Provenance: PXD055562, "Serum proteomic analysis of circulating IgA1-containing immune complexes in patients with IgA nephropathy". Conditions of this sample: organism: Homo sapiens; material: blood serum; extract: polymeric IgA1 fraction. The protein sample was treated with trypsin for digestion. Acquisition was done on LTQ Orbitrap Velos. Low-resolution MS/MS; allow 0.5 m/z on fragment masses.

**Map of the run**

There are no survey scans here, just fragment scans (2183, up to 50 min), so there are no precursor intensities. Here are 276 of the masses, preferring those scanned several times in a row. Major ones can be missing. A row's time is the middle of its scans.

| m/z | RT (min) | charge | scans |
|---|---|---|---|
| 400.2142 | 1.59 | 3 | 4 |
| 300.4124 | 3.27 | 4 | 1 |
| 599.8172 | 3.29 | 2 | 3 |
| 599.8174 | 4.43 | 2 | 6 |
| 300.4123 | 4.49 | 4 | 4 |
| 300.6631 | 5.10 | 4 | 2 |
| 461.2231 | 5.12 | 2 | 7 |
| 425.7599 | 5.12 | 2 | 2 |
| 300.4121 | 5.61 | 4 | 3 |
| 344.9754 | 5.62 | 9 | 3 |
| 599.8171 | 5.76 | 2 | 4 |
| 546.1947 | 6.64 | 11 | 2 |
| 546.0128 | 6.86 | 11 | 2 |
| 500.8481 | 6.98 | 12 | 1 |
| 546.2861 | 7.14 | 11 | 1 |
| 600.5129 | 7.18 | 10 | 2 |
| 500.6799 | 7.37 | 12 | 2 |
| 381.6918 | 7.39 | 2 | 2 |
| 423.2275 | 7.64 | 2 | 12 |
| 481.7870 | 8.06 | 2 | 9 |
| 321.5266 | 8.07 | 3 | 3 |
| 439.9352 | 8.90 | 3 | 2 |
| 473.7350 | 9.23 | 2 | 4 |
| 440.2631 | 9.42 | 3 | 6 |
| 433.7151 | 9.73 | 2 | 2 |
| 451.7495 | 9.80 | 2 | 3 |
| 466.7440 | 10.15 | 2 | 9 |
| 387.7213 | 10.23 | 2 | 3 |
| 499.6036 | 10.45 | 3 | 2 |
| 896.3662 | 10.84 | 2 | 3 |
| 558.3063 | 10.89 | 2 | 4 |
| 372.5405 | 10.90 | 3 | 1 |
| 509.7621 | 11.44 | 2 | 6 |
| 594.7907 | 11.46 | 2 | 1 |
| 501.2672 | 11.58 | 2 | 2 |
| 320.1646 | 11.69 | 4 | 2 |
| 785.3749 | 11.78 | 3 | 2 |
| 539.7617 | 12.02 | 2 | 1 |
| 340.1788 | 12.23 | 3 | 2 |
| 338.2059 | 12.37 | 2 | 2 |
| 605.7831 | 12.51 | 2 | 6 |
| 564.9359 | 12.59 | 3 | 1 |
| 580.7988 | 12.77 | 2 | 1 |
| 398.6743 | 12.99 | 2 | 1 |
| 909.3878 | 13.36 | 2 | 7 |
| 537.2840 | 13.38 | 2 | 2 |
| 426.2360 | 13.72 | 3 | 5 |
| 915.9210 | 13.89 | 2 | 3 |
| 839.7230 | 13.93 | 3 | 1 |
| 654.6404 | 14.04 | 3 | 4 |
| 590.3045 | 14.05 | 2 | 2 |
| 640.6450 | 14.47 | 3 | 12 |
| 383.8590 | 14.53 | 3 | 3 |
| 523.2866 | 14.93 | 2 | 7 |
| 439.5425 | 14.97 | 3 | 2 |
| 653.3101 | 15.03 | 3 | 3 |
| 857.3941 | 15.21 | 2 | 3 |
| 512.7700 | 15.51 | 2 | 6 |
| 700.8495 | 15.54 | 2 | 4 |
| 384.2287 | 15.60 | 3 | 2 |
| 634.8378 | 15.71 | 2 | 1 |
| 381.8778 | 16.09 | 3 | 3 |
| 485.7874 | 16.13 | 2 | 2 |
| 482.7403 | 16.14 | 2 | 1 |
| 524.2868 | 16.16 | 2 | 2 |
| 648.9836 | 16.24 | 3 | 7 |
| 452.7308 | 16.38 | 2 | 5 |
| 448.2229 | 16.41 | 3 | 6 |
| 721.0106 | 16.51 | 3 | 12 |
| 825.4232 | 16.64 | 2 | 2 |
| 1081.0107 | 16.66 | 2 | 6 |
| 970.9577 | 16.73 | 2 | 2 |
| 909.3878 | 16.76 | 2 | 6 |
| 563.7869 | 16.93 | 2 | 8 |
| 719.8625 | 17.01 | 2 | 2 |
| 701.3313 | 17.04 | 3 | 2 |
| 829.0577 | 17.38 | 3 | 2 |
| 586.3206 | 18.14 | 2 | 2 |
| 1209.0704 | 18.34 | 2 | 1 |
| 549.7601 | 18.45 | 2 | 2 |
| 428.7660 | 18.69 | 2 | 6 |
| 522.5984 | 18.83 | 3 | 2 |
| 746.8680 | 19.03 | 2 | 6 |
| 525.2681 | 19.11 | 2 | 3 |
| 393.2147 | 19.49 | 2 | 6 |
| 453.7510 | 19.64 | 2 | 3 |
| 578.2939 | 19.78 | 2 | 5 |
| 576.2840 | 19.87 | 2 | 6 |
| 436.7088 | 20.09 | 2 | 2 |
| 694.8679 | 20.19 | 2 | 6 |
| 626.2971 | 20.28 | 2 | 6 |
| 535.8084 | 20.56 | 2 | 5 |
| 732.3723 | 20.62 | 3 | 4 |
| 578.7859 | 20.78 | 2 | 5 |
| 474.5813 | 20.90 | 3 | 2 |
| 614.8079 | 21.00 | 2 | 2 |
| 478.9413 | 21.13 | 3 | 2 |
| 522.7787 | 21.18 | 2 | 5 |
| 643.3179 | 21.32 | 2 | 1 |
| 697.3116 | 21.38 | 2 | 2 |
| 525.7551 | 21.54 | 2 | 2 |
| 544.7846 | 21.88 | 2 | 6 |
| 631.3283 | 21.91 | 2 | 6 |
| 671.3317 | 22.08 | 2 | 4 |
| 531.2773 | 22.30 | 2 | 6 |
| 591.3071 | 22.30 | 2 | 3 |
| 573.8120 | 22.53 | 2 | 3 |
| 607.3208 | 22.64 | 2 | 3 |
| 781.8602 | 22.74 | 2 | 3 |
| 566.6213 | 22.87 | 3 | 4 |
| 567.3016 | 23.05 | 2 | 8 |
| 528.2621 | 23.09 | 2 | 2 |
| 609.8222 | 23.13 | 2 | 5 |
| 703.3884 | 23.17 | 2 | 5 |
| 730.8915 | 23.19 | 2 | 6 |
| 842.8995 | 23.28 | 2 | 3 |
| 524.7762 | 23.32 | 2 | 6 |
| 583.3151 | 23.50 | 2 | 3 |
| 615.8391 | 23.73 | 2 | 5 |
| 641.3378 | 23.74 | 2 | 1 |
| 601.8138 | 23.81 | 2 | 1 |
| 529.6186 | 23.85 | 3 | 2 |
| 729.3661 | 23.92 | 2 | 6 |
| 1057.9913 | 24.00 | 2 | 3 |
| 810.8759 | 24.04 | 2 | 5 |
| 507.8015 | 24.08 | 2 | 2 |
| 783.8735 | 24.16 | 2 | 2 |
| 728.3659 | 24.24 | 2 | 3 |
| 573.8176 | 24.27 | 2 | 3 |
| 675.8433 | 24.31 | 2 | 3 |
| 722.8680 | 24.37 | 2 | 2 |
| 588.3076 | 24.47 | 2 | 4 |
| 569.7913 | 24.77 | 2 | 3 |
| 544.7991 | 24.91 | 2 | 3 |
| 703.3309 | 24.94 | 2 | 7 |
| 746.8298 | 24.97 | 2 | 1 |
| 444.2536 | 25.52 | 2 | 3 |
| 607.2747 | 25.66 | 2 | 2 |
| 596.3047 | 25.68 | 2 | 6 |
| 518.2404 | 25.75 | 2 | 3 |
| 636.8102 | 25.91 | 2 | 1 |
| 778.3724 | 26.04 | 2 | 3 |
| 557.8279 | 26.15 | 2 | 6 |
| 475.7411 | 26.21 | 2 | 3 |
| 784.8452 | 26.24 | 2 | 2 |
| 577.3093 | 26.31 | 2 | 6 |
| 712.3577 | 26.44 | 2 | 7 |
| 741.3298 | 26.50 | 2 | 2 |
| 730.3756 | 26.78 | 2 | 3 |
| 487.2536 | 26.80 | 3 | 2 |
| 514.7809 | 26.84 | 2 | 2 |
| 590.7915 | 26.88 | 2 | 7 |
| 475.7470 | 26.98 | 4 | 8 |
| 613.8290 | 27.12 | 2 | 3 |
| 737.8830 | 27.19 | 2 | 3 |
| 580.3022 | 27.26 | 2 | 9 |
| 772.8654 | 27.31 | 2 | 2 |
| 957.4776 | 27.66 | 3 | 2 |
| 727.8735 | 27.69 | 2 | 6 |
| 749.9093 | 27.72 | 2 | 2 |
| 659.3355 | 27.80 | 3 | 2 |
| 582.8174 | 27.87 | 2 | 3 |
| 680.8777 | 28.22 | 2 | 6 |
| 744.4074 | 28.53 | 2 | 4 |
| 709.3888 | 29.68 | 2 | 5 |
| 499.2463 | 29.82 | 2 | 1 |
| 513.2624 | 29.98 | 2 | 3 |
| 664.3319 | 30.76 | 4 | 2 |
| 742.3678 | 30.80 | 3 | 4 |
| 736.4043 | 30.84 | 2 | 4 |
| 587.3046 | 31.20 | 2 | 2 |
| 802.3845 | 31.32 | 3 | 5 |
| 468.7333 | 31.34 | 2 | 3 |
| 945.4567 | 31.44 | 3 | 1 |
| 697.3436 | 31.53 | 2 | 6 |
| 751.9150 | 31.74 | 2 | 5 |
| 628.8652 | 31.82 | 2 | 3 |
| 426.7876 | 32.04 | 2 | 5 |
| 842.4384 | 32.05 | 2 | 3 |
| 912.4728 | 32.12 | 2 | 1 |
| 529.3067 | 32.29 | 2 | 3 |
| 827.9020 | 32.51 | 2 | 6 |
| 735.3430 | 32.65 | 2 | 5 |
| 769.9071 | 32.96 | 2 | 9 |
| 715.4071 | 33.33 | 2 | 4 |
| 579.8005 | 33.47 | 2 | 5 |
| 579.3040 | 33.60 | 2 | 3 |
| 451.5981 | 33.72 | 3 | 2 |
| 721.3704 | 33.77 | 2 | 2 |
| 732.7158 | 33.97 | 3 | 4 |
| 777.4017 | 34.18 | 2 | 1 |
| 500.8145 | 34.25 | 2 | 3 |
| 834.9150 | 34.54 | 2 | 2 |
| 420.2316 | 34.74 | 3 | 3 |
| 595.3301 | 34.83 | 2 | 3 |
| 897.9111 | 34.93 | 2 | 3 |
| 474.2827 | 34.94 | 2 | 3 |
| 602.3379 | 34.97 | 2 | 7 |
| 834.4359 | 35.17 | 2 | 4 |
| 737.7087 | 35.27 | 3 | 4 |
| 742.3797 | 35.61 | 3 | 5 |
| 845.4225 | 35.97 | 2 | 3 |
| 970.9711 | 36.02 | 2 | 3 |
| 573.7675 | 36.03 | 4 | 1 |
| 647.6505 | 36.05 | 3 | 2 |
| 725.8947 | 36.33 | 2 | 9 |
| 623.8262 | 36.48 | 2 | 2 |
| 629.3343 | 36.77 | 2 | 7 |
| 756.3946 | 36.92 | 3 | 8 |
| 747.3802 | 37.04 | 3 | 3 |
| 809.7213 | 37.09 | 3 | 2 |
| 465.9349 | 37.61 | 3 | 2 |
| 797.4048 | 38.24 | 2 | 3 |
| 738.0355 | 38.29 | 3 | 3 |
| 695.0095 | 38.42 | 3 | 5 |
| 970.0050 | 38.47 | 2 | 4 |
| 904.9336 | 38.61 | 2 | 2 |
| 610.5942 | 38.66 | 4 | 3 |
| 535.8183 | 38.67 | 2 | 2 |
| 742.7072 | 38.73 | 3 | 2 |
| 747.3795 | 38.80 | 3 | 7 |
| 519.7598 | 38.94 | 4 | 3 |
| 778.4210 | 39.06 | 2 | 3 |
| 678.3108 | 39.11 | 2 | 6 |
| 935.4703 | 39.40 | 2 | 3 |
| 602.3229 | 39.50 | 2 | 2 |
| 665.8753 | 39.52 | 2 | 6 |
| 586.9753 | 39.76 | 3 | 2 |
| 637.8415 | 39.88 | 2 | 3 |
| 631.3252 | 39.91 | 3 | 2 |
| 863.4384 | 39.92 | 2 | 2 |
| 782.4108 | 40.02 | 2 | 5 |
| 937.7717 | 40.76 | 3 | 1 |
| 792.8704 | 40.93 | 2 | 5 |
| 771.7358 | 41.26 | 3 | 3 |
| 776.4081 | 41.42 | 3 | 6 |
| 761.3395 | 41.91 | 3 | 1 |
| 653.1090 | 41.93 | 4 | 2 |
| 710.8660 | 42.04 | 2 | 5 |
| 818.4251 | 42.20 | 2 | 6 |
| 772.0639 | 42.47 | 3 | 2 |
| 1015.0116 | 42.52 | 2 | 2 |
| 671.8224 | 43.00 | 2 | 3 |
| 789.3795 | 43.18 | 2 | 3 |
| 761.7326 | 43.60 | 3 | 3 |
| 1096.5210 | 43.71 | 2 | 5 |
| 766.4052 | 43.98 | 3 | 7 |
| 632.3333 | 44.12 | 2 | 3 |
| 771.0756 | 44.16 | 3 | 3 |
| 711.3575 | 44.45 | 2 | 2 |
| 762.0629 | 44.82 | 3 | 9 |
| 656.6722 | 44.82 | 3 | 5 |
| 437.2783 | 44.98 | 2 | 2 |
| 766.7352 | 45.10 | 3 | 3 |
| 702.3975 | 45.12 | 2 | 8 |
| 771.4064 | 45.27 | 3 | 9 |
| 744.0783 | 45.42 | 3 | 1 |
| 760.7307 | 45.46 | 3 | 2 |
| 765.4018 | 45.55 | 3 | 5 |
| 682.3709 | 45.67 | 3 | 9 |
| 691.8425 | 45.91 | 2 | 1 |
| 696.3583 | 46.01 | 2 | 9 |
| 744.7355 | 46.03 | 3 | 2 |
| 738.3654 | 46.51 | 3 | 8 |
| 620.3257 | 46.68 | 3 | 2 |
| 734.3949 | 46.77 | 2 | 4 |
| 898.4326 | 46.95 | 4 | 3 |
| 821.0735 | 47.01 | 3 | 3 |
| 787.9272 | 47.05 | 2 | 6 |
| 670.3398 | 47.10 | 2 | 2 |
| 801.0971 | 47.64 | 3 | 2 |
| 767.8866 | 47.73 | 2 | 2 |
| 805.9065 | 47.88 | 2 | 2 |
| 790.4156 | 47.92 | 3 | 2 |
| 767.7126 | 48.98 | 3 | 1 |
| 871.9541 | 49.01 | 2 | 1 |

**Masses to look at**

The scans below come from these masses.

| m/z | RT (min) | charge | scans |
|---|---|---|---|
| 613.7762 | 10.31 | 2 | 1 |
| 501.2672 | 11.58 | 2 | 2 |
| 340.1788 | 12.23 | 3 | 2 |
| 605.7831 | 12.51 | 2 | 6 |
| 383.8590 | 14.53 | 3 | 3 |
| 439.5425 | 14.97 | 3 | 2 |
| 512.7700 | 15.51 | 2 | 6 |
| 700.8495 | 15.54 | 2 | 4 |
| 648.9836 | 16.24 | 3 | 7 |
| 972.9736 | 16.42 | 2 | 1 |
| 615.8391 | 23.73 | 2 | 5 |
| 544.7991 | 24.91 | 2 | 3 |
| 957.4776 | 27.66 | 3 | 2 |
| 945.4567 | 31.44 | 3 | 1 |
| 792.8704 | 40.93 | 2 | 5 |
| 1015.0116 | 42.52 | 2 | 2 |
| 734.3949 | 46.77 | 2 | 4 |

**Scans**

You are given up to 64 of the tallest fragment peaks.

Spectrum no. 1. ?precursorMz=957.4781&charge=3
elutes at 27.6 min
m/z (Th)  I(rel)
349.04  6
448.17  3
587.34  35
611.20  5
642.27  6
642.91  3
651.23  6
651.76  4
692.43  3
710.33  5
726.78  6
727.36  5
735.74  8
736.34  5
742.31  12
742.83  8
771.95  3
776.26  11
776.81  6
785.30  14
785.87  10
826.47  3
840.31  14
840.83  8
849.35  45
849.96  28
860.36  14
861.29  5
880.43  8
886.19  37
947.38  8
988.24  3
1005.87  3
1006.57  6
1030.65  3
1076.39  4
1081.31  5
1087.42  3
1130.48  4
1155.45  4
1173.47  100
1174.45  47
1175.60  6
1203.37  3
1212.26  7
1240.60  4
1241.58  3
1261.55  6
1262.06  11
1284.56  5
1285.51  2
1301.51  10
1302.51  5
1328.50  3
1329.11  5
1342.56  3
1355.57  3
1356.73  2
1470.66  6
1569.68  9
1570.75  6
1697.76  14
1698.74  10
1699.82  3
Putative peptide: TLPEAVVTDKGETEVQPESPDTVVSDK
How sure: near certain
Matched peaks: 349.04 -> y3; 448.17 -> y4; 860.36 -> y8; 947.38 -> y9; 1076.39 -> y10; 1173.47 -> y11; 587.34 -> y11++; 1301.51 -> y12; 651.23 -> y12++; 880.43 -> y16++; 1030.65 -> y19++; 1130.48 -> y21++; 1329.11 -> y25++; 886.19 -> y25+++; 611.20 -> b6; 710.33 -> b7; 1240.60 -> b12; 1470.66 -> b14; 735.74 -> b14++; 1569.68 -> b15; 785.30 -> b15++; 1697.76 -> b16; 849.35 -> b16++; 1005.87 -> b19++; 1212.26 -> b23++; 1262.06 -> b24++; 1155.45 -> y11-H2O; 1284.56 -> y12-NH3; 726.78 -> b14-H2O++; 776.26 -> b15-H2O++; 840.31 -> b16-H2O++; 861.29 -> y8 isotope; 1174.45 -> y11 isotope; 1241.58 -> b12 isotope; 1285.51 -> y12-NH3 isotope; 1302.51 -> y12 isotope; 1570.75 -> b15 isotope; 1698.74 -> b16 isotope

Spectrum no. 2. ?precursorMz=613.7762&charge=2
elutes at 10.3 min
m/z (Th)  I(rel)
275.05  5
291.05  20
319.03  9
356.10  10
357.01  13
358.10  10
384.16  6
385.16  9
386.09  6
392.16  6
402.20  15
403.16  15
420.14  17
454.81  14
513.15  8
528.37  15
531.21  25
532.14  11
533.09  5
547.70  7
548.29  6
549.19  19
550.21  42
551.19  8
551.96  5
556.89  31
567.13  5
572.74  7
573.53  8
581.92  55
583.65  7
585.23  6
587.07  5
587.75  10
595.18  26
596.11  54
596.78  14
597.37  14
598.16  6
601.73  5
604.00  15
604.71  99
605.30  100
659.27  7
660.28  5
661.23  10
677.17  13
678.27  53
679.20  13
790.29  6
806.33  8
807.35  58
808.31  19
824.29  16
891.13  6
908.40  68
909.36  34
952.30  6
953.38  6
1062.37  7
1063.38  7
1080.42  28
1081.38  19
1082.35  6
Putative peptide: GGGFTEQM(+15.99)QQK
How sure: near certain
Matched peaks: 275.05 -> y2; 403.16 -> y3; 550.21 -> y4; 678.27 -> y5; 807.35 -> y6; 908.40 -> y7; 454.81 -> y7++; 528.37 -> y8++; 556.89 -> y9++; 585.23 -> y10++; 319.03 -> b4; 420.14 -> b5; 549.19 -> b6; 677.17 -> b7; 824.29 -> b8; 952.30 -> b9; 1080.42 -> b10; 385.16 -> y3-H2O; 661.23 -> y5-NH3; 790.29 -> y6-NH3; 402.20 -> b5-H2O; 531.21 -> b6-H2O; 659.27 -> b7-H2O; 806.33 -> b8-H2O; 1062.37 -> b10-H2O; 1063.38 -> b10-NH3; 291.05 -> a4; 392.16 -> a5; 604.71 -> precursor-H2O++; 532.14 -> b6-H2O isotope; 551.19 -> y4 isotope; 679.20 -> y5 isotope; 808.31 -> y6 isotope; 909.36 -> y7 isotope; 1081.38 -> b10 isotope

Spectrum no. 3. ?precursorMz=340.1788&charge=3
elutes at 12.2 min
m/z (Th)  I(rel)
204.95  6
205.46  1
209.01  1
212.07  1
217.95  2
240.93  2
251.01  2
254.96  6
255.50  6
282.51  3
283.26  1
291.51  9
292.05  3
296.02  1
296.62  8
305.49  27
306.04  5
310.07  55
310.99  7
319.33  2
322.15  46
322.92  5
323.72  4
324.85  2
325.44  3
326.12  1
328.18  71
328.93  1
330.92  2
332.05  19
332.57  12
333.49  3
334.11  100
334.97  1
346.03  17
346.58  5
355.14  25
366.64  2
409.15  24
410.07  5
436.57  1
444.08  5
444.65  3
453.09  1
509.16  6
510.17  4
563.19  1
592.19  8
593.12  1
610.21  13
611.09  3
Putative peptide: LHEETVYK
How sure: near certain
Matched peaks: 310.07 -> y2; 409.15 -> y3; 251.01 -> b2; 509.16 -> b4; 610.21 -> b5; 305.49 -> b5++; 355.14 -> b6++; 292.05 -> y2-H2O; 592.19 -> b5-H2O; 346.03 -> b6-H2O++; 296.62 -> b5-H2O++ or y7-H2O+++; 334.11 -> precursor-H2O+++; 410.07 -> y3 isotope; 593.12 -> b5-H2O isotope; 611.09 -> b5 isotope

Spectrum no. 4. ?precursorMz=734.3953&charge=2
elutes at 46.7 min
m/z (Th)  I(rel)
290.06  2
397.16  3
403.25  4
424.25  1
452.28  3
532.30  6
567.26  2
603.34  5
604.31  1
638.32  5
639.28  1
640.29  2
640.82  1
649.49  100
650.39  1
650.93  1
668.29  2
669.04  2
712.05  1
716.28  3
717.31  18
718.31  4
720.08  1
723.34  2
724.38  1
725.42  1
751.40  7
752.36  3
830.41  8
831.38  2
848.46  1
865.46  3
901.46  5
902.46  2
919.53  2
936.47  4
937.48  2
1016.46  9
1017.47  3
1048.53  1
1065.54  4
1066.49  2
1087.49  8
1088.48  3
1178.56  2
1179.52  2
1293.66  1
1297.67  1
Putative peptide: GLPIADALNAELDR
How sure: near certain
Matched peaks: 403.25 -> y3; 532.30 -> y4; 603.34 -> y5; 717.31 -> y6; 830.41 -> y7; 901.46 -> y8; 1016.46 -> y9; 1087.49 -> y10; 649.49 -> y12++; 452.28 -> b5; 638.32 -> b7; 751.40 -> b8; 865.46 -> b9; 936.47 -> b10; 1065.54 -> b11; 1178.56 -> b12; 1293.66 -> b13; 604.31 -> y5 isotope; 639.28 -> b7 isotope; 718.31 -> y6 isotope; 752.36 -> b8 isotope; 831.38 -> y7 isotope; 902.46 -> y8 isotope; 937.48 -> b10 isotope; 1017.47 -> y9 isotope; 1066.49 -> b11 isotope; 1088.48 -> y10 isotope; 1179.52 -> b12 isotope

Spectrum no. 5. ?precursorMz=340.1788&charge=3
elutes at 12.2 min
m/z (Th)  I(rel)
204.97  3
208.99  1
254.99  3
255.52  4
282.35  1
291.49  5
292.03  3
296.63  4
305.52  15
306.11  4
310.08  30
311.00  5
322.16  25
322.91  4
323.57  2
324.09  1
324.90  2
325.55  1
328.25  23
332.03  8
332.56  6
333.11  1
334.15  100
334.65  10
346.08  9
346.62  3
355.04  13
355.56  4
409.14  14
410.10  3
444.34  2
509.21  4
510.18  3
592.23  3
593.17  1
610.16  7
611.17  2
Putative peptide: LHEETVYK
How sure: toss-up
Matched peaks: 310.08 -> y2; 409.14 -> y3; 509.21 -> b4; 254.99 -> b4++; 610.16 -> b5; 305.52 -> b5++; 355.04 -> b6++; 592.23 -> b5-H2O; 346.08 -> b6-H2O++; 334.15 -> precursor-H2O+++; 410.10 -> y3 isotope; 593.17 -> b5-H2O isotope; 611.17 -> b5 isotope

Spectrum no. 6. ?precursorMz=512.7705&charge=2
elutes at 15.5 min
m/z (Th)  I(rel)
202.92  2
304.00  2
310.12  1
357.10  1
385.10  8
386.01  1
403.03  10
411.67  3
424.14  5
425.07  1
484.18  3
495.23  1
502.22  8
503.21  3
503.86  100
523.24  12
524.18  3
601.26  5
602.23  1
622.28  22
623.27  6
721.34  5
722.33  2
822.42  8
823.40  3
Putative peptide: SDTVVVNYK
How sure: near certain
Matched peaks: 310.12 -> y2; 424.14 -> y3; 523.24 -> y4; 622.28 -> y5; 721.34 -> y6; 822.42 -> y7; 411.67 -> y7++; 304.00 -> b3; 403.03 -> b4; 502.22 -> b5; 601.26 -> b6; 385.10 -> b4-H2O; 484.18 -> b5-H2O; 503.86 -> precursor-H2O++; 386.01 -> b4-H2O isotope; 425.07 -> y3 isotope; 503.21 -> b5 isotope; 524.18 -> y4 isotope; 602.23 -> b6 isotope; 623.27 -> y5 isotope; 722.33 -> y6 isotope; 823.40 -> y7 isotope

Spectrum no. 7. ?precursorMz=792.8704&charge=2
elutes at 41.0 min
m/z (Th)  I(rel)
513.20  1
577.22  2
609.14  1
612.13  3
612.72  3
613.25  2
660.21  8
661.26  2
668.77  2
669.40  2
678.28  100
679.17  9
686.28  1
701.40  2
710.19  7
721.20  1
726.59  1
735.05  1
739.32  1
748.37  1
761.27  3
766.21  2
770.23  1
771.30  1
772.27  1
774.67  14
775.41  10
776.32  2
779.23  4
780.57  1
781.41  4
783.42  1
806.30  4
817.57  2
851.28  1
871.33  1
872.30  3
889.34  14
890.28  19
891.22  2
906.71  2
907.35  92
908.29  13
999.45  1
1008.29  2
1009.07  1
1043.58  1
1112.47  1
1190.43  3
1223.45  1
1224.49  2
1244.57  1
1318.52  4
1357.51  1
Putative peptide: VTFNDTTQPWQTF
How sure: near certain
Matched peaks: 806.30 -> y6; 907.35 -> y7; 1008.29 -> y8; 577.22 -> b5; 779.23 -> b7; 1190.43 -> b10; 1318.52 -> b11; 761.27 -> b7-H2O; 890.28 -> b8-NH3; 678.28 -> y5 or b6; 889.34 -> b8-H2O or y7-H2O; 891.22 -> b8-NH3 isotope; 908.29 -> y7 isotope

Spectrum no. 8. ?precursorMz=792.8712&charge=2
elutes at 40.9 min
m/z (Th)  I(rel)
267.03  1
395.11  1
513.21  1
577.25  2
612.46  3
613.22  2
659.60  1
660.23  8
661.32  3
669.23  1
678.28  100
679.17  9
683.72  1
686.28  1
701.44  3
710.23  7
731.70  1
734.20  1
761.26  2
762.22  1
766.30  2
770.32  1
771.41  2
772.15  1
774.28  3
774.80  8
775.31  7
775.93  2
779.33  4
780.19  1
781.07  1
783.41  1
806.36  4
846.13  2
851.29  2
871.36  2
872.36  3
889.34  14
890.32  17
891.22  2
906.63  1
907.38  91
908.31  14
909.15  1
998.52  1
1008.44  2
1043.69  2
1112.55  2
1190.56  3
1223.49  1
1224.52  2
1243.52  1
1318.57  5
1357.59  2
Same precursor as scan 7 and at about the same time. The peaks in common include scan 7's b5, b7, b10, b11, y6, y7 and y8.
Putative peptide: VTFNDTTQPWQTF
How sure: near certain
Matched peaks: 806.36 -> y6; 907.38 -> y7; 1008.44 -> y8; 577.25 -> b5; 779.33 -> b7; 1190.56 -> b10; 1318.57 -> b11; 890.32 -> b8-NH3; 678.28 -> y5 or b6; 889.34 -> b8-H2O or y7-H2O; 780.19 -> b7 isotope; 891.22 -> b8-NH3 isotope; 908.31 -> y7 isotope

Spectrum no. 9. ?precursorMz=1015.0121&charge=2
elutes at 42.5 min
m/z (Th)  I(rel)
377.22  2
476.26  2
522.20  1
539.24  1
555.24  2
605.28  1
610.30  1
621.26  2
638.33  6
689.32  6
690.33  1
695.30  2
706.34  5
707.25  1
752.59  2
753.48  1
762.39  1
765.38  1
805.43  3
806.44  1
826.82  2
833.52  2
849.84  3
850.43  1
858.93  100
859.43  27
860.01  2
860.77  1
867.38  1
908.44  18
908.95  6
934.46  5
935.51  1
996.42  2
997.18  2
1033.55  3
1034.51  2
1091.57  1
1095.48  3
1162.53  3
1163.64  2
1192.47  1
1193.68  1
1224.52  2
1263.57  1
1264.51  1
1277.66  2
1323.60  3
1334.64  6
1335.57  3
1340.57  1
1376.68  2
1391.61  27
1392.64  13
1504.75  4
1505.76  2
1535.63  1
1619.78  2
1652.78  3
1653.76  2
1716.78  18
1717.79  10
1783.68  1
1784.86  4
Putative peptide: VNVPDIGGDEVEVTEVMVK
How sure: near certain
Matched peaks: 377.22 -> y3; 476.26 -> y4; 605.28 -> y5; 706.34 -> y6; 805.43 -> y7; 934.46 -> y8; 1033.55 -> y9; 1162.53 -> y10; 1277.66 -> y11; 1334.64 -> y12; 1391.61 -> y13; 1504.75 -> y14; 1619.78 -> y15; 1716.78 -> y16; 858.93 -> y16++; 908.44 -> y17++; 638.33 -> b6; 695.30 -> b7; 867.38 -> b9; 996.42 -> b10; 1095.48 -> b11; 1224.52 -> b12; 1323.60 -> b13; 1652.78 -> b16; 689.32 -> y6-NH3; 849.84 -> y16-H2O++; 621.26 -> b6-NH3; 690.33 -> y6-NH3 isotope; 707.25 -> y6 isotope; 806.44 -> y7 isotope; 935.51 -> y8 isotope; 1034.51 -> y9 isotope; 1163.64 -> y10 isotope; 1335.57 -> y12 isotope; 1392.64 -> y13 isotope; 1505.76 -> y14 isotope; 1653.76 -> b16 isotope; 1717.79 -> y16 isotope

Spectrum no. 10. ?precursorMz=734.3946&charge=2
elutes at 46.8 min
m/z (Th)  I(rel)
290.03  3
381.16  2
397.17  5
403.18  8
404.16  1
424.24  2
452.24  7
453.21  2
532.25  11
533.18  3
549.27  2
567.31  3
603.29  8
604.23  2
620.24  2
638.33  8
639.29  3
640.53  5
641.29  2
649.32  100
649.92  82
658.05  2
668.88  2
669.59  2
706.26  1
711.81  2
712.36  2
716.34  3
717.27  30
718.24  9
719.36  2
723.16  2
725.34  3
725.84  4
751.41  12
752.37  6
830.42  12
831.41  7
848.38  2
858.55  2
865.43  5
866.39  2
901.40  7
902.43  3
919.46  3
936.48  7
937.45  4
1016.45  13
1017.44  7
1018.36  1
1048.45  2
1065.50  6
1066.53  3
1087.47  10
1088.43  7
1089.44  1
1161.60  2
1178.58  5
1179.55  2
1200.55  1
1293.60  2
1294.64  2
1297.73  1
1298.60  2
The same precursor as scan 4 and at about the same time. Shared peaks include scan 4's y4, y5, y6, y7, y8, y9, y10 and y12++.
Putative peptide: GLPIADALNAELDR
How sure: near certain
Matched peaks: 290.03 -> y2; 403.18 -> y3; 532.25 -> y4; 603.29 -> y5; 717.27 -> y6; 830.42 -> y7; 901.40 -> y8; 1016.45 -> y9; 1087.47 -> y10; 649.32 -> y12++; 381.16 -> b4; 452.24 -> b5; 567.31 -> b6; 638.33 -> b7; 751.41 -> b8; 865.43 -> b9; 936.48 -> b10; 1065.50 -> b11; 1178.58 -> b12; 1293.60 -> b13; 549.27 -> b6-H2O; 620.24 -> b7-H2O; 919.46 -> b10-NH3; 1048.45 -> b11-NH3; 424.24 -> a5; 725.34 -> precursor-H2O++; 404.16 -> y3 isotope; 453.21 -> b5 isotope; 533.18 -> y4 isotope; 604.23 -> y5 isotope; 639.29 -> b7 isotope; 718.24 -> y6 isotope; 752.37 -> b8 isotope; 831.41 -> y7 isotope; 866.39 -> b9 isotope; 902.43 -> y8 isotope; 937.45 -> b10 isotope; 1017.44 -> y9 isotope; 1066.53 -> b11 isotope; 1088.43 -> y10 isotope; 1179.55 -> b12 isotope; 1294.64 -> b13 isotope

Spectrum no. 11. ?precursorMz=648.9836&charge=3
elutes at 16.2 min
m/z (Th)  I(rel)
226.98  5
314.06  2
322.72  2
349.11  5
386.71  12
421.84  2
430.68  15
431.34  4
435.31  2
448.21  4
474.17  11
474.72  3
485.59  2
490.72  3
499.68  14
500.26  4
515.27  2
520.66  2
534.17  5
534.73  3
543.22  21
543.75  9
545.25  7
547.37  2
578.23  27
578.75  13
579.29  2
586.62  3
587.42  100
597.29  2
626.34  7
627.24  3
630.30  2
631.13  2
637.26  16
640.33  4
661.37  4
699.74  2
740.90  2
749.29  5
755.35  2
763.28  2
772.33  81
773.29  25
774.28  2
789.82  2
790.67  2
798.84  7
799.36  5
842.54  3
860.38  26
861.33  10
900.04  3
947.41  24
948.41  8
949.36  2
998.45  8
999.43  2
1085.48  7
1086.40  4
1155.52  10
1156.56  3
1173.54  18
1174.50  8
Compared with scan 1, this peptide measures about 925.48 Da lighter. The peaks in common include scan 1's y3, y4, y8, y9, y11 and y11++. Moved by the same mass, divided by the ion's charge: scan 1's b14 to 545.25 (b5 here), b15++ to 322.72 (b6++ here), b16 to 772.33 (b7 here), b16++ to 386.71 (b7++ here), b19++ to 543.22 (b10++ here).
Putative peptide: KGETEVQPESPDTVVSDK
How sure: near certain
Matched peaks: 349.11 -> y3; 448.21 -> y4; 763.28 -> y7; 860.38 -> y8; 430.68 -> y8++; 947.41 -> y9; 474.17 -> y9++; 1173.54 -> y11; 587.42 -> y11++; 545.25 -> b5; 322.72 -> b6++; 772.33 -> b7; 386.71 -> b7++; 998.45 -> b9; 499.68 -> b9++; 1085.48 -> b10; 543.22 -> b10++; 699.74 -> b13++; 749.29 -> b14++; 798.84 -> b15++; 1155.52 -> y11-H2O; 578.23 -> y11-H2O++; 626.34 -> b6-H2O; 755.35 -> b7-NH3; 490.72 -> b9-H2O++; 640.33 -> b12-H2O++; 789.82 -> b15-H2O++; 773.29 -> b7 isotope; 861.33 -> y8 isotope; 948.41 -> y9 isotope; 999.43 -> b9 isotope; 1086.40 -> b10 isotope; 1156.56 -> y11-H2O isotope; 1174.50 -> y11 isotope

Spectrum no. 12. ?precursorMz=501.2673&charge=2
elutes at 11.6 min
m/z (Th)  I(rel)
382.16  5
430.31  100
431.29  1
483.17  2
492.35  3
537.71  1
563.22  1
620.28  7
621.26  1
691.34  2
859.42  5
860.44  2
Putative peptide: AAPAAGSTLDK
How sure: very likely
Matched peaks: 620.28 -> y6; 859.42 -> y9; 430.31 -> y9++; 382.16 -> b5; 492.35 -> precursor-H2O++; 621.26 -> y6 isotope; 860.44 -> y9 isotope

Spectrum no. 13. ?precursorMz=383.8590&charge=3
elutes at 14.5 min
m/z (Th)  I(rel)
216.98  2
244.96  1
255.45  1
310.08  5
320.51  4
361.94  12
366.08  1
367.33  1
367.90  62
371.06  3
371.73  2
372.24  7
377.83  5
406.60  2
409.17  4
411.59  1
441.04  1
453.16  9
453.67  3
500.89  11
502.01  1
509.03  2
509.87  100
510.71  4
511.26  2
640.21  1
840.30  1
Compared with scan 3, the neutral mass is about 131.04 Da heavier. Shared peaks include that scan's y2 and y3. Moved by the same mass, divided by the ion's charge: scan 3's b4 to 640.21 (b5 here), b5++ to 371.06 (b6++ here).
Putative peptide: MLHEETVYK
How sure: near certain
Matched peaks: 310.08 -> y2; 409.17 -> y3; 453.16 -> y7++; 509.87 -> y8++; 511.26 -> b4; 640.21 -> b5; 371.06 -> b6++; 840.30 -> b7; 500.89 -> y8-H2O++; 361.94 -> b6-H2O++; 377.83 -> precursor-H2O+++

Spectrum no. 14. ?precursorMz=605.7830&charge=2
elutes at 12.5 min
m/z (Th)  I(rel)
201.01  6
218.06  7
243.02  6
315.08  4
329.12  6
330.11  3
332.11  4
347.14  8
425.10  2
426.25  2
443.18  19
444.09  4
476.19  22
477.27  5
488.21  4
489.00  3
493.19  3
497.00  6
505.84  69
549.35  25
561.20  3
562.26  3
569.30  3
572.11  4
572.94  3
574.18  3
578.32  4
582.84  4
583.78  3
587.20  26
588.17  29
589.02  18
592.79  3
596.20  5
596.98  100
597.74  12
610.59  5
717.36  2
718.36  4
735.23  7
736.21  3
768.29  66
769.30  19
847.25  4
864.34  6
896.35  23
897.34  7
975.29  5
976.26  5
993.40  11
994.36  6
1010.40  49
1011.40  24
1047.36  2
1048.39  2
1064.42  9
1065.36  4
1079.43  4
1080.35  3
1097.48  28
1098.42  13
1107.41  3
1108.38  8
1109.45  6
Putative peptide: ISNQYEEEAK
How sure: near certain
Matched peaks: 218.06 -> y2; 347.14 -> y3; 476.19 -> y4; 768.29 -> y6; 896.35 -> y7; 1010.40 -> y8; 505.84 -> y8++; 1097.48 -> y9; 549.35 -> y9++; 315.08 -> b3; 443.18 -> b4; 735.23 -> b6; 864.34 -> b7; 993.40 -> b8; 1064.42 -> b9; 329.12 -> y3-H2O; 587.20 -> y5-H2O; 1079.43 -> y9-H2O; 425.10 -> b4-H2O; 717.36 -> b6-H2O; 718.36 -> b6-NH3; 847.25 -> b7-NH3; 975.29 -> b8-H2O; 976.26 -> b8-NH3; 1047.36 -> b9-NH3; 588.17 -> y5-NH3 or b5-H2O; 596.98 -> precursor-H2O++; 444.09 -> b4 isotope; 477.27 -> y4 isotope; 736.21 -> b6 isotope; 769.30 -> y6 isotope; 897.34 -> y7 isotope; 994.36 -> b8 isotope; 1011.40 -> y8 isotope; 1065.36 -> b9 isotope; 1098.42 -> y9 isotope

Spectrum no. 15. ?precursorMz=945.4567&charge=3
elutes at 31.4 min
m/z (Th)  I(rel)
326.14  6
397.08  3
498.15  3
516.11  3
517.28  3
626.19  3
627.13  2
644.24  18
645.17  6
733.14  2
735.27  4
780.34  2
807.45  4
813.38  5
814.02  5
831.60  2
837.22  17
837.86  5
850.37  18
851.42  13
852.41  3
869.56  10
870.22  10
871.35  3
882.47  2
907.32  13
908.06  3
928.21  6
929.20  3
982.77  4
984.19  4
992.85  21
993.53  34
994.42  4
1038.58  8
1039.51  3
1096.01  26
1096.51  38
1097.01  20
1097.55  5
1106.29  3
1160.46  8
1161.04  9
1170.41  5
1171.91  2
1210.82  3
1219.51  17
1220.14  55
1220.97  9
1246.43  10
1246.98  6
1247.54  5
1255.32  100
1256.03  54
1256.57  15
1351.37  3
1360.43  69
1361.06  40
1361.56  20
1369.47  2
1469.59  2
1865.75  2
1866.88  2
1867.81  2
Putative peptide: GETEVQPESPDTVVSDKGEPEQVAPLP
How sure: very likely
Matched peaks: 326.14 -> y3; 397.08 -> y4; 850.37 -> y8; 1096.51 -> y21++; 1160.46 -> y22++; 516.11 -> b5; 644.24 -> b6; 870.22 -> b8; 1369.47 -> b13; 928.21 -> b18++; 992.85 -> b19++; 1219.51 -> b23++; 1255.32 -> b24++; 1360.43 -> b26++; 1038.58 -> y20-H2O++; 498.15 -> b5-H2O; 626.19 -> b6-H2O; 1161.04 -> b22-H2O++; 1246.43 -> b24-H2O++ or b24-NH3++; 645.17 -> b6 isotope; 871.35 -> b8 isotope

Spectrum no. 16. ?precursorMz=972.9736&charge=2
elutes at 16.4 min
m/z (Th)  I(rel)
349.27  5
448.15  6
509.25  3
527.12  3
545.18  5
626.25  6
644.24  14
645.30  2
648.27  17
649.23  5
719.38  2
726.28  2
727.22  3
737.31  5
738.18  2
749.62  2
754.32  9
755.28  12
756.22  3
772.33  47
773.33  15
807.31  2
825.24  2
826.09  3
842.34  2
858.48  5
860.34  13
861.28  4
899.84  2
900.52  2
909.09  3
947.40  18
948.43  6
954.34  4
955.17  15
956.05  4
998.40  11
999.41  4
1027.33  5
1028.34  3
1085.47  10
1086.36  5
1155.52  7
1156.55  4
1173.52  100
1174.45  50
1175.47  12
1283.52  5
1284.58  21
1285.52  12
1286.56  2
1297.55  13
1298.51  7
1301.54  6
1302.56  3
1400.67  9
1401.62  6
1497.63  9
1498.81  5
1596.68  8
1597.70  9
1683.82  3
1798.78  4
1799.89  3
The same neutral mass as scan 11, at another charge and at about the same time. Shared peaks include that scan's b5, b7, b9, b10, y4, y8, y9 and y11.
Putative peptide: KGETEVQPESPDTVVSDK
How sure: near certain
Matched peaks: 448.15 -> y4; 648.27 -> y6; 860.34 -> y8; 947.40 -> y9; 1173.52 -> y11; 1301.54 -> y12; 1400.67 -> y13; 909.09 -> y17++; 545.18 -> b5; 644.24 -> b6; 772.33 -> b7; 998.40 -> b9; 1085.47 -> b10; 1297.55 -> b12; 1497.63 -> b14; 1596.68 -> b15; 1683.82 -> b16; 1155.52 -> y11-H2O; 1283.52 -> y12-H2O; 1284.58 -> y12-NH3; 527.12 -> b5-H2O; 626.25 -> b6-H2O; 754.32 -> b7-H2O; 755.28 -> b7-NH3; 645.30 -> b6 isotope; 649.23 -> y6 isotope; 756.22 -> b7-NH3 isotope; 773.33 -> b7 isotope; 861.28 -> y8 isotope; 948.43 -> y9 isotope; 999.41 -> b9 isotope; 1086.36 -> b10 isotope; 1174.45 -> y11 isotope; 1285.52 -> y12-NH3 isotope; 1298.51 -> b12 isotope; 1302.56 -> y12 isotope; 1401.62 -> y13 isotope; 1498.81 -> b14 isotope; 1597.70 -> b15 isotope

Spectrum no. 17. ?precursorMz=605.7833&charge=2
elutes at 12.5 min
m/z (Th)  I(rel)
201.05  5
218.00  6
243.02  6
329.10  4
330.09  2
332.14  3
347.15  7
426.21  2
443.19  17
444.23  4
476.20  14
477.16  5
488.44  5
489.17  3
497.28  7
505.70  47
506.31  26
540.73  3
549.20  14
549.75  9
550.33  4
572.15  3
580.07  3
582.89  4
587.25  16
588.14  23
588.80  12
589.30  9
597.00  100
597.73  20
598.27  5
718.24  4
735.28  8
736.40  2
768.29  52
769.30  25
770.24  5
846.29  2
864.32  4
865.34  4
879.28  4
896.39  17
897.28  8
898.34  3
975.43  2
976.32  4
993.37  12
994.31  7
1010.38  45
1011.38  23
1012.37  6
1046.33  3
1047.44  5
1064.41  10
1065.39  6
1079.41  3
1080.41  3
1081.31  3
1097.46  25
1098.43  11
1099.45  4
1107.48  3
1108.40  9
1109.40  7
The same precursor as scan 14 and at about the same time. Recurring here: that scan's y3, y4, y6, y7, y8, y8++, y9 and y9++.
Putative peptide: ISNQYEEEAK
How sure: near certain
Matched peaks: 218.00 -> y2; 347.15 -> y3; 476.20 -> y4; 768.29 -> y6; 896.39 -> y7; 1010.38 -> y8; 505.70 -> y8++; 1097.46 -> y9; 549.20 -> y9++; 443.19 -> b4; 735.28 -> b6; 864.32 -> b7; 993.37 -> b8; 1064.41 -> b9; 329.10 -> y3-H2O; 587.25 -> y5-H2O; 879.28 -> y7-NH3; 1079.41 -> y9-H2O; 1080.41 -> y9-NH3; 426.21 -> b4-NH3; 718.24 -> b6-NH3; 846.29 -> b7-H2O; 975.43 -> b8-H2O; 976.32 -> b8-NH3; 1046.33 -> b9-H2O; 1047.44 -> b9-NH3; 588.14 -> b5-H2O or y5-NH3; 597.00 -> precursor-H2O++; 597.73 -> precursor-NH3++; 444.23 -> b4 isotope; 477.16 -> y4 isotope; 736.40 -> b6 isotope; 769.30 -> y6 isotope; 897.28 -> y7 isotope; 994.31 -> b8 isotope; 1011.38 -> y8 isotope; 1065.39 -> b9 isotope; 1098.43 -> y9 isotope

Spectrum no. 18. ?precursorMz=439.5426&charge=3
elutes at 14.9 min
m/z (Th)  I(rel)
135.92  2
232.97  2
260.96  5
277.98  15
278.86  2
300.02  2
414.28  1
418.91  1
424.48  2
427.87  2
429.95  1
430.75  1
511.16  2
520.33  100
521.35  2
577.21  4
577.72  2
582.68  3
Putative peptide: YNPDIDSEVHK
How sure: very likely
Matched peaks: 520.33 -> y9++; 277.98 -> b2; 260.96 -> b2-NH3

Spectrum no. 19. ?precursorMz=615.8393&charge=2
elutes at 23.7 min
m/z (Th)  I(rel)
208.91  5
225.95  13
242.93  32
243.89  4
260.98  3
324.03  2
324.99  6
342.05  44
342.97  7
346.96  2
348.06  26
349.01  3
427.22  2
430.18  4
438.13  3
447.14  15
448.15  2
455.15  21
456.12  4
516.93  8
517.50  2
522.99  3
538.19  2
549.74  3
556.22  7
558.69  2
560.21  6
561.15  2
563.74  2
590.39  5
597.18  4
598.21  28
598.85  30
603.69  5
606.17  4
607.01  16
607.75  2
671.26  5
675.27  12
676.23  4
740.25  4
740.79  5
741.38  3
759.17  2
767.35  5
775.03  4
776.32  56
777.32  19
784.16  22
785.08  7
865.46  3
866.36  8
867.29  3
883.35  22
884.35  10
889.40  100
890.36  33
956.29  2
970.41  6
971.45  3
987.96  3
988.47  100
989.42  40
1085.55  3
Putative peptide: NQVITDIVSNK
How sure: near certain
Matched peaks: 260.98 -> y2; 348.06 -> y3; 447.14 -> y4; 560.21 -> y5; 675.27 -> y6; 776.32 -> y7; 889.40 -> y8; 988.47 -> y9; 558.69 -> y10++; 242.93 -> b2; 342.05 -> b3; 455.15 -> b4; 556.22 -> b5; 671.26 -> b6; 883.35 -> b8; 430.18 -> y4-NH3; 225.95 -> b2-NH3; 324.03 -> b3-H2O; 324.99 -> b3-NH3; 438.13 -> b4-NH3; 538.19 -> b5-H2O; 767.35 -> b7-NH3; 865.46 -> b8-H2O; 866.36 -> b8-NH3; 427.22 -> a4; 607.01 -> precursor-H2O++; 448.15 -> y4 isotope; 456.12 -> b4 isotope; 561.15 -> y5 isotope; 676.23 -> y6 isotope; 777.32 -> y7 isotope; 867.29 -> b8-NH3 isotope; 884.35 -> b8 isotope; 890.36 -> y8 isotope; 989.42 -> y9 isotope

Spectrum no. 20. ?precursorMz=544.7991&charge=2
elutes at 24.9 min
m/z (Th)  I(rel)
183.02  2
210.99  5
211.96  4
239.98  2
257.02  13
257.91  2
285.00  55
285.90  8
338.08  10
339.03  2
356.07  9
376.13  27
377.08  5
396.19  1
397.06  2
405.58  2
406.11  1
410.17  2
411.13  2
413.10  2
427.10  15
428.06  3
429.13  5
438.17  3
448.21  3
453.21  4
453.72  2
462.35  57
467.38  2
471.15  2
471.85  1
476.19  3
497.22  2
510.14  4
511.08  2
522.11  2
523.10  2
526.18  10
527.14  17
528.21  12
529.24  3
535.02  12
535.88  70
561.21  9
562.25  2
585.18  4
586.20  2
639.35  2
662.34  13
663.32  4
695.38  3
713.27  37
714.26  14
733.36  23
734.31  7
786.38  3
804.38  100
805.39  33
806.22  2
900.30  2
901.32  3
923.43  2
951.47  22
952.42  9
Putative peptide: HFAATGKPLF
How sure: near certain
Matched peaks: 376.13 -> y3; 561.21 -> y5; 662.34 -> y6; 733.36 -> y7; 804.38 -> y8; 951.47 -> y9; 476.19 -> y9++; 285.00 -> b2; 356.07 -> b3; 427.10 -> b4; 528.21 -> b5; 585.18 -> b6; 713.27 -> b7; 923.43 -> b9; 462.35 -> b9++; 786.38 -> y8-H2O; 338.08 -> b3-H2O; 510.14 -> b5-H2O; 695.38 -> b7-H2O; 257.02 -> a2; 535.88 -> precursor-H2O++; 377.08 -> y3 isotope; 428.06 -> b4 isotope; 529.24 -> b5 isotope; 562.25 -> y5 isotope; 586.20 -> b6 isotope; 663.32 -> y6 isotope; 714.26 -> b7 isotope; 734.31 -> y7 isotope; 805.39 -> y8 isotope; 952.42 -> y9 isotope

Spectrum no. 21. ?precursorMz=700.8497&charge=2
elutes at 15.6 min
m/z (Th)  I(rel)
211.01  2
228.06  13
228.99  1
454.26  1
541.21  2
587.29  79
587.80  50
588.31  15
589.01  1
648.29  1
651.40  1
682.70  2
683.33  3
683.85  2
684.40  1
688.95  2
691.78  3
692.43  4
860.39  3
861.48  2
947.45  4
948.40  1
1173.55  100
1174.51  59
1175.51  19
Relative to scan 11, this peptide measures about 544.24 Da lighter. Shared peaks include that scan's y8, y9, y11 and y11++. Moved by the same mass: scan 11's b7 to 228.06 (b2 here), b10 to 541.21 (b5 here).
Putative peptide: VQPESPDTVVSDK
How sure: very likely
Matched peaks: 860.39 -> y8; 947.45 -> y9; 1173.55 -> y11; 587.29 -> y11++; 228.06 -> b2; 541.21 -> b5; 211.01 -> b2-NH3; 691.78 -> precursor-H2O++; 861.48 -> y8 isotope; 948.40 -> y9 isotope; 1174.51 -> y11 isotope

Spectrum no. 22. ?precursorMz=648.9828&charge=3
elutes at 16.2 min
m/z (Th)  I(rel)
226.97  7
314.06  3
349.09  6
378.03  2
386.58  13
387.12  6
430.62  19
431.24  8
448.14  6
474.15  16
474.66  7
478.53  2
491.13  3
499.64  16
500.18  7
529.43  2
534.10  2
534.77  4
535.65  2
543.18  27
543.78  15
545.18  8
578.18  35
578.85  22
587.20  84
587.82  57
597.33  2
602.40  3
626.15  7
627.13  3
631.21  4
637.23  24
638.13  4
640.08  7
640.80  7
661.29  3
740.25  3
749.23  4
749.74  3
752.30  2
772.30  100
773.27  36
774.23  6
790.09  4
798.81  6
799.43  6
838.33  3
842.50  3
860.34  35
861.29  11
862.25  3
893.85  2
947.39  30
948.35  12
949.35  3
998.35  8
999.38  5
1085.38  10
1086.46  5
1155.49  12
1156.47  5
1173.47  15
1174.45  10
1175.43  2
The same precursor as scan 11 and at about the same time. Recurring here: scan 11's y3, y4, y8, y8++, y9, y9++, y11 and y11++.
Putative peptide: KGETEVQPESPDTVVSDK
How sure: very likely
Matched peaks: 349.09 -> y3; 448.14 -> y4; 860.34 -> y8; 430.62 -> y8++; 947.39 -> y9; 474.15 -> y9++; 1173.47 -> y11; 587.20 -> y11++; 545.18 -> b5; 772.30 -> b7; 386.58 -> b7++; 998.35 -> b9; 499.64 -> b9++; 1085.38 -> b10; 543.18 -> b10++; 749.23 -> b14++; 798.81 -> b15++; 631.21 -> y6-NH3; 1155.49 -> y11-H2O; 578.18 -> y11-H2O++; 773.27 -> b7 isotope; 861.29 -> y8 isotope; 948.35 -> y9 isotope; 999.38 -> b9 isotope; 1086.46 -> b10 isotope; 1174.45 -> y11 isotope

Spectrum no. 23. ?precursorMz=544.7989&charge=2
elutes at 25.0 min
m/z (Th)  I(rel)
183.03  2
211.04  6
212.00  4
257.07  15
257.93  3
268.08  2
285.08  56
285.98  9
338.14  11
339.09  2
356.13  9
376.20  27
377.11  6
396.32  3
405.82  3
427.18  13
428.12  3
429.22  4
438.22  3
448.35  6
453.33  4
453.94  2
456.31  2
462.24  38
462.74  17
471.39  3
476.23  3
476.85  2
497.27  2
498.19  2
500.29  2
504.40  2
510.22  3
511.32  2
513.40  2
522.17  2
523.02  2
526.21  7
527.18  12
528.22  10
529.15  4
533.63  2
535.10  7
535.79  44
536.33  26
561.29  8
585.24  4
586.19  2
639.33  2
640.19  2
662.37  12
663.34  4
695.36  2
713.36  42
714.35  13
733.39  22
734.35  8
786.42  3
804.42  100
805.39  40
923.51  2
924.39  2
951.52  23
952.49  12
The same precursor as scan 20 and at about the same time. Shared peaks include that scan's b9++, y3, y5, y6, y7, y8, y9 and y9++.
Putative peptide: HFAATGKPLF
How sure: near certain
Matched peaks: 376.20 -> y3; 561.29 -> y5; 662.37 -> y6; 733.39 -> y7; 804.42 -> y8; 951.52 -> y9; 476.23 -> y9++; 285.08 -> b2; 356.13 -> b3; 427.18 -> b4; 585.24 -> b6; 713.36 -> b7; 923.51 -> b9; 462.24 -> b9++; 786.42 -> y8-H2O; 338.14 -> b3-H2O; 510.22 -> b5-H2O; 695.36 -> b7-H2O; 257.07 -> a2; 535.79 -> precursor-H2O++; 377.11 -> y3 isotope; 428.12 -> b4 isotope; 586.19 -> b6 isotope; 663.34 -> y6 isotope; 714.35 -> b7 isotope; 734.35 -> y7 isotope; 805.39 -> y8 isotope; 952.49 -> y9 isotope

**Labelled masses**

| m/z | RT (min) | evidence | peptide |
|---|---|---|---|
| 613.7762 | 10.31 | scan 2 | GGGFTEQM(+15.99)QQK |
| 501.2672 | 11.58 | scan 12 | AAPAAGSTLDK |
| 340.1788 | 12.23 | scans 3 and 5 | LHEETVYK |
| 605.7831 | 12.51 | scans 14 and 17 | ISNQYEEEAK |
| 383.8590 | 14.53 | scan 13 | MLHEETVYK |
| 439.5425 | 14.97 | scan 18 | YNPDIDSEVHK |
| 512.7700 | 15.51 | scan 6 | SDTVVVNYK |
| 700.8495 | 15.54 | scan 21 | VQPESPDTVVSDK |
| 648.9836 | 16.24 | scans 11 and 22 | KGETEVQPESPDTVVSDK |
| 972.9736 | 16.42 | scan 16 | KGETEVQPESPDTVVSDK |
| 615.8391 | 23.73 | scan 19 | NQVITDIVSNK |
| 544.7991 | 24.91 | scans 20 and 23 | HFAATGKPLF |
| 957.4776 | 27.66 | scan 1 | TLPEAVVTDKGETEVQPESPDTVVSDK |
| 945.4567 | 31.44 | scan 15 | GETEVQPESPDTVVSDKGEPEQVAPLP |
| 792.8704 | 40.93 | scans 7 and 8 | VTFNDTTQPWQTF |
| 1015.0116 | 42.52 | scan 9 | VNVPDIGGDEVEVTEVMVK |
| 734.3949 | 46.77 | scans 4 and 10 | GLPIADALNAELDR |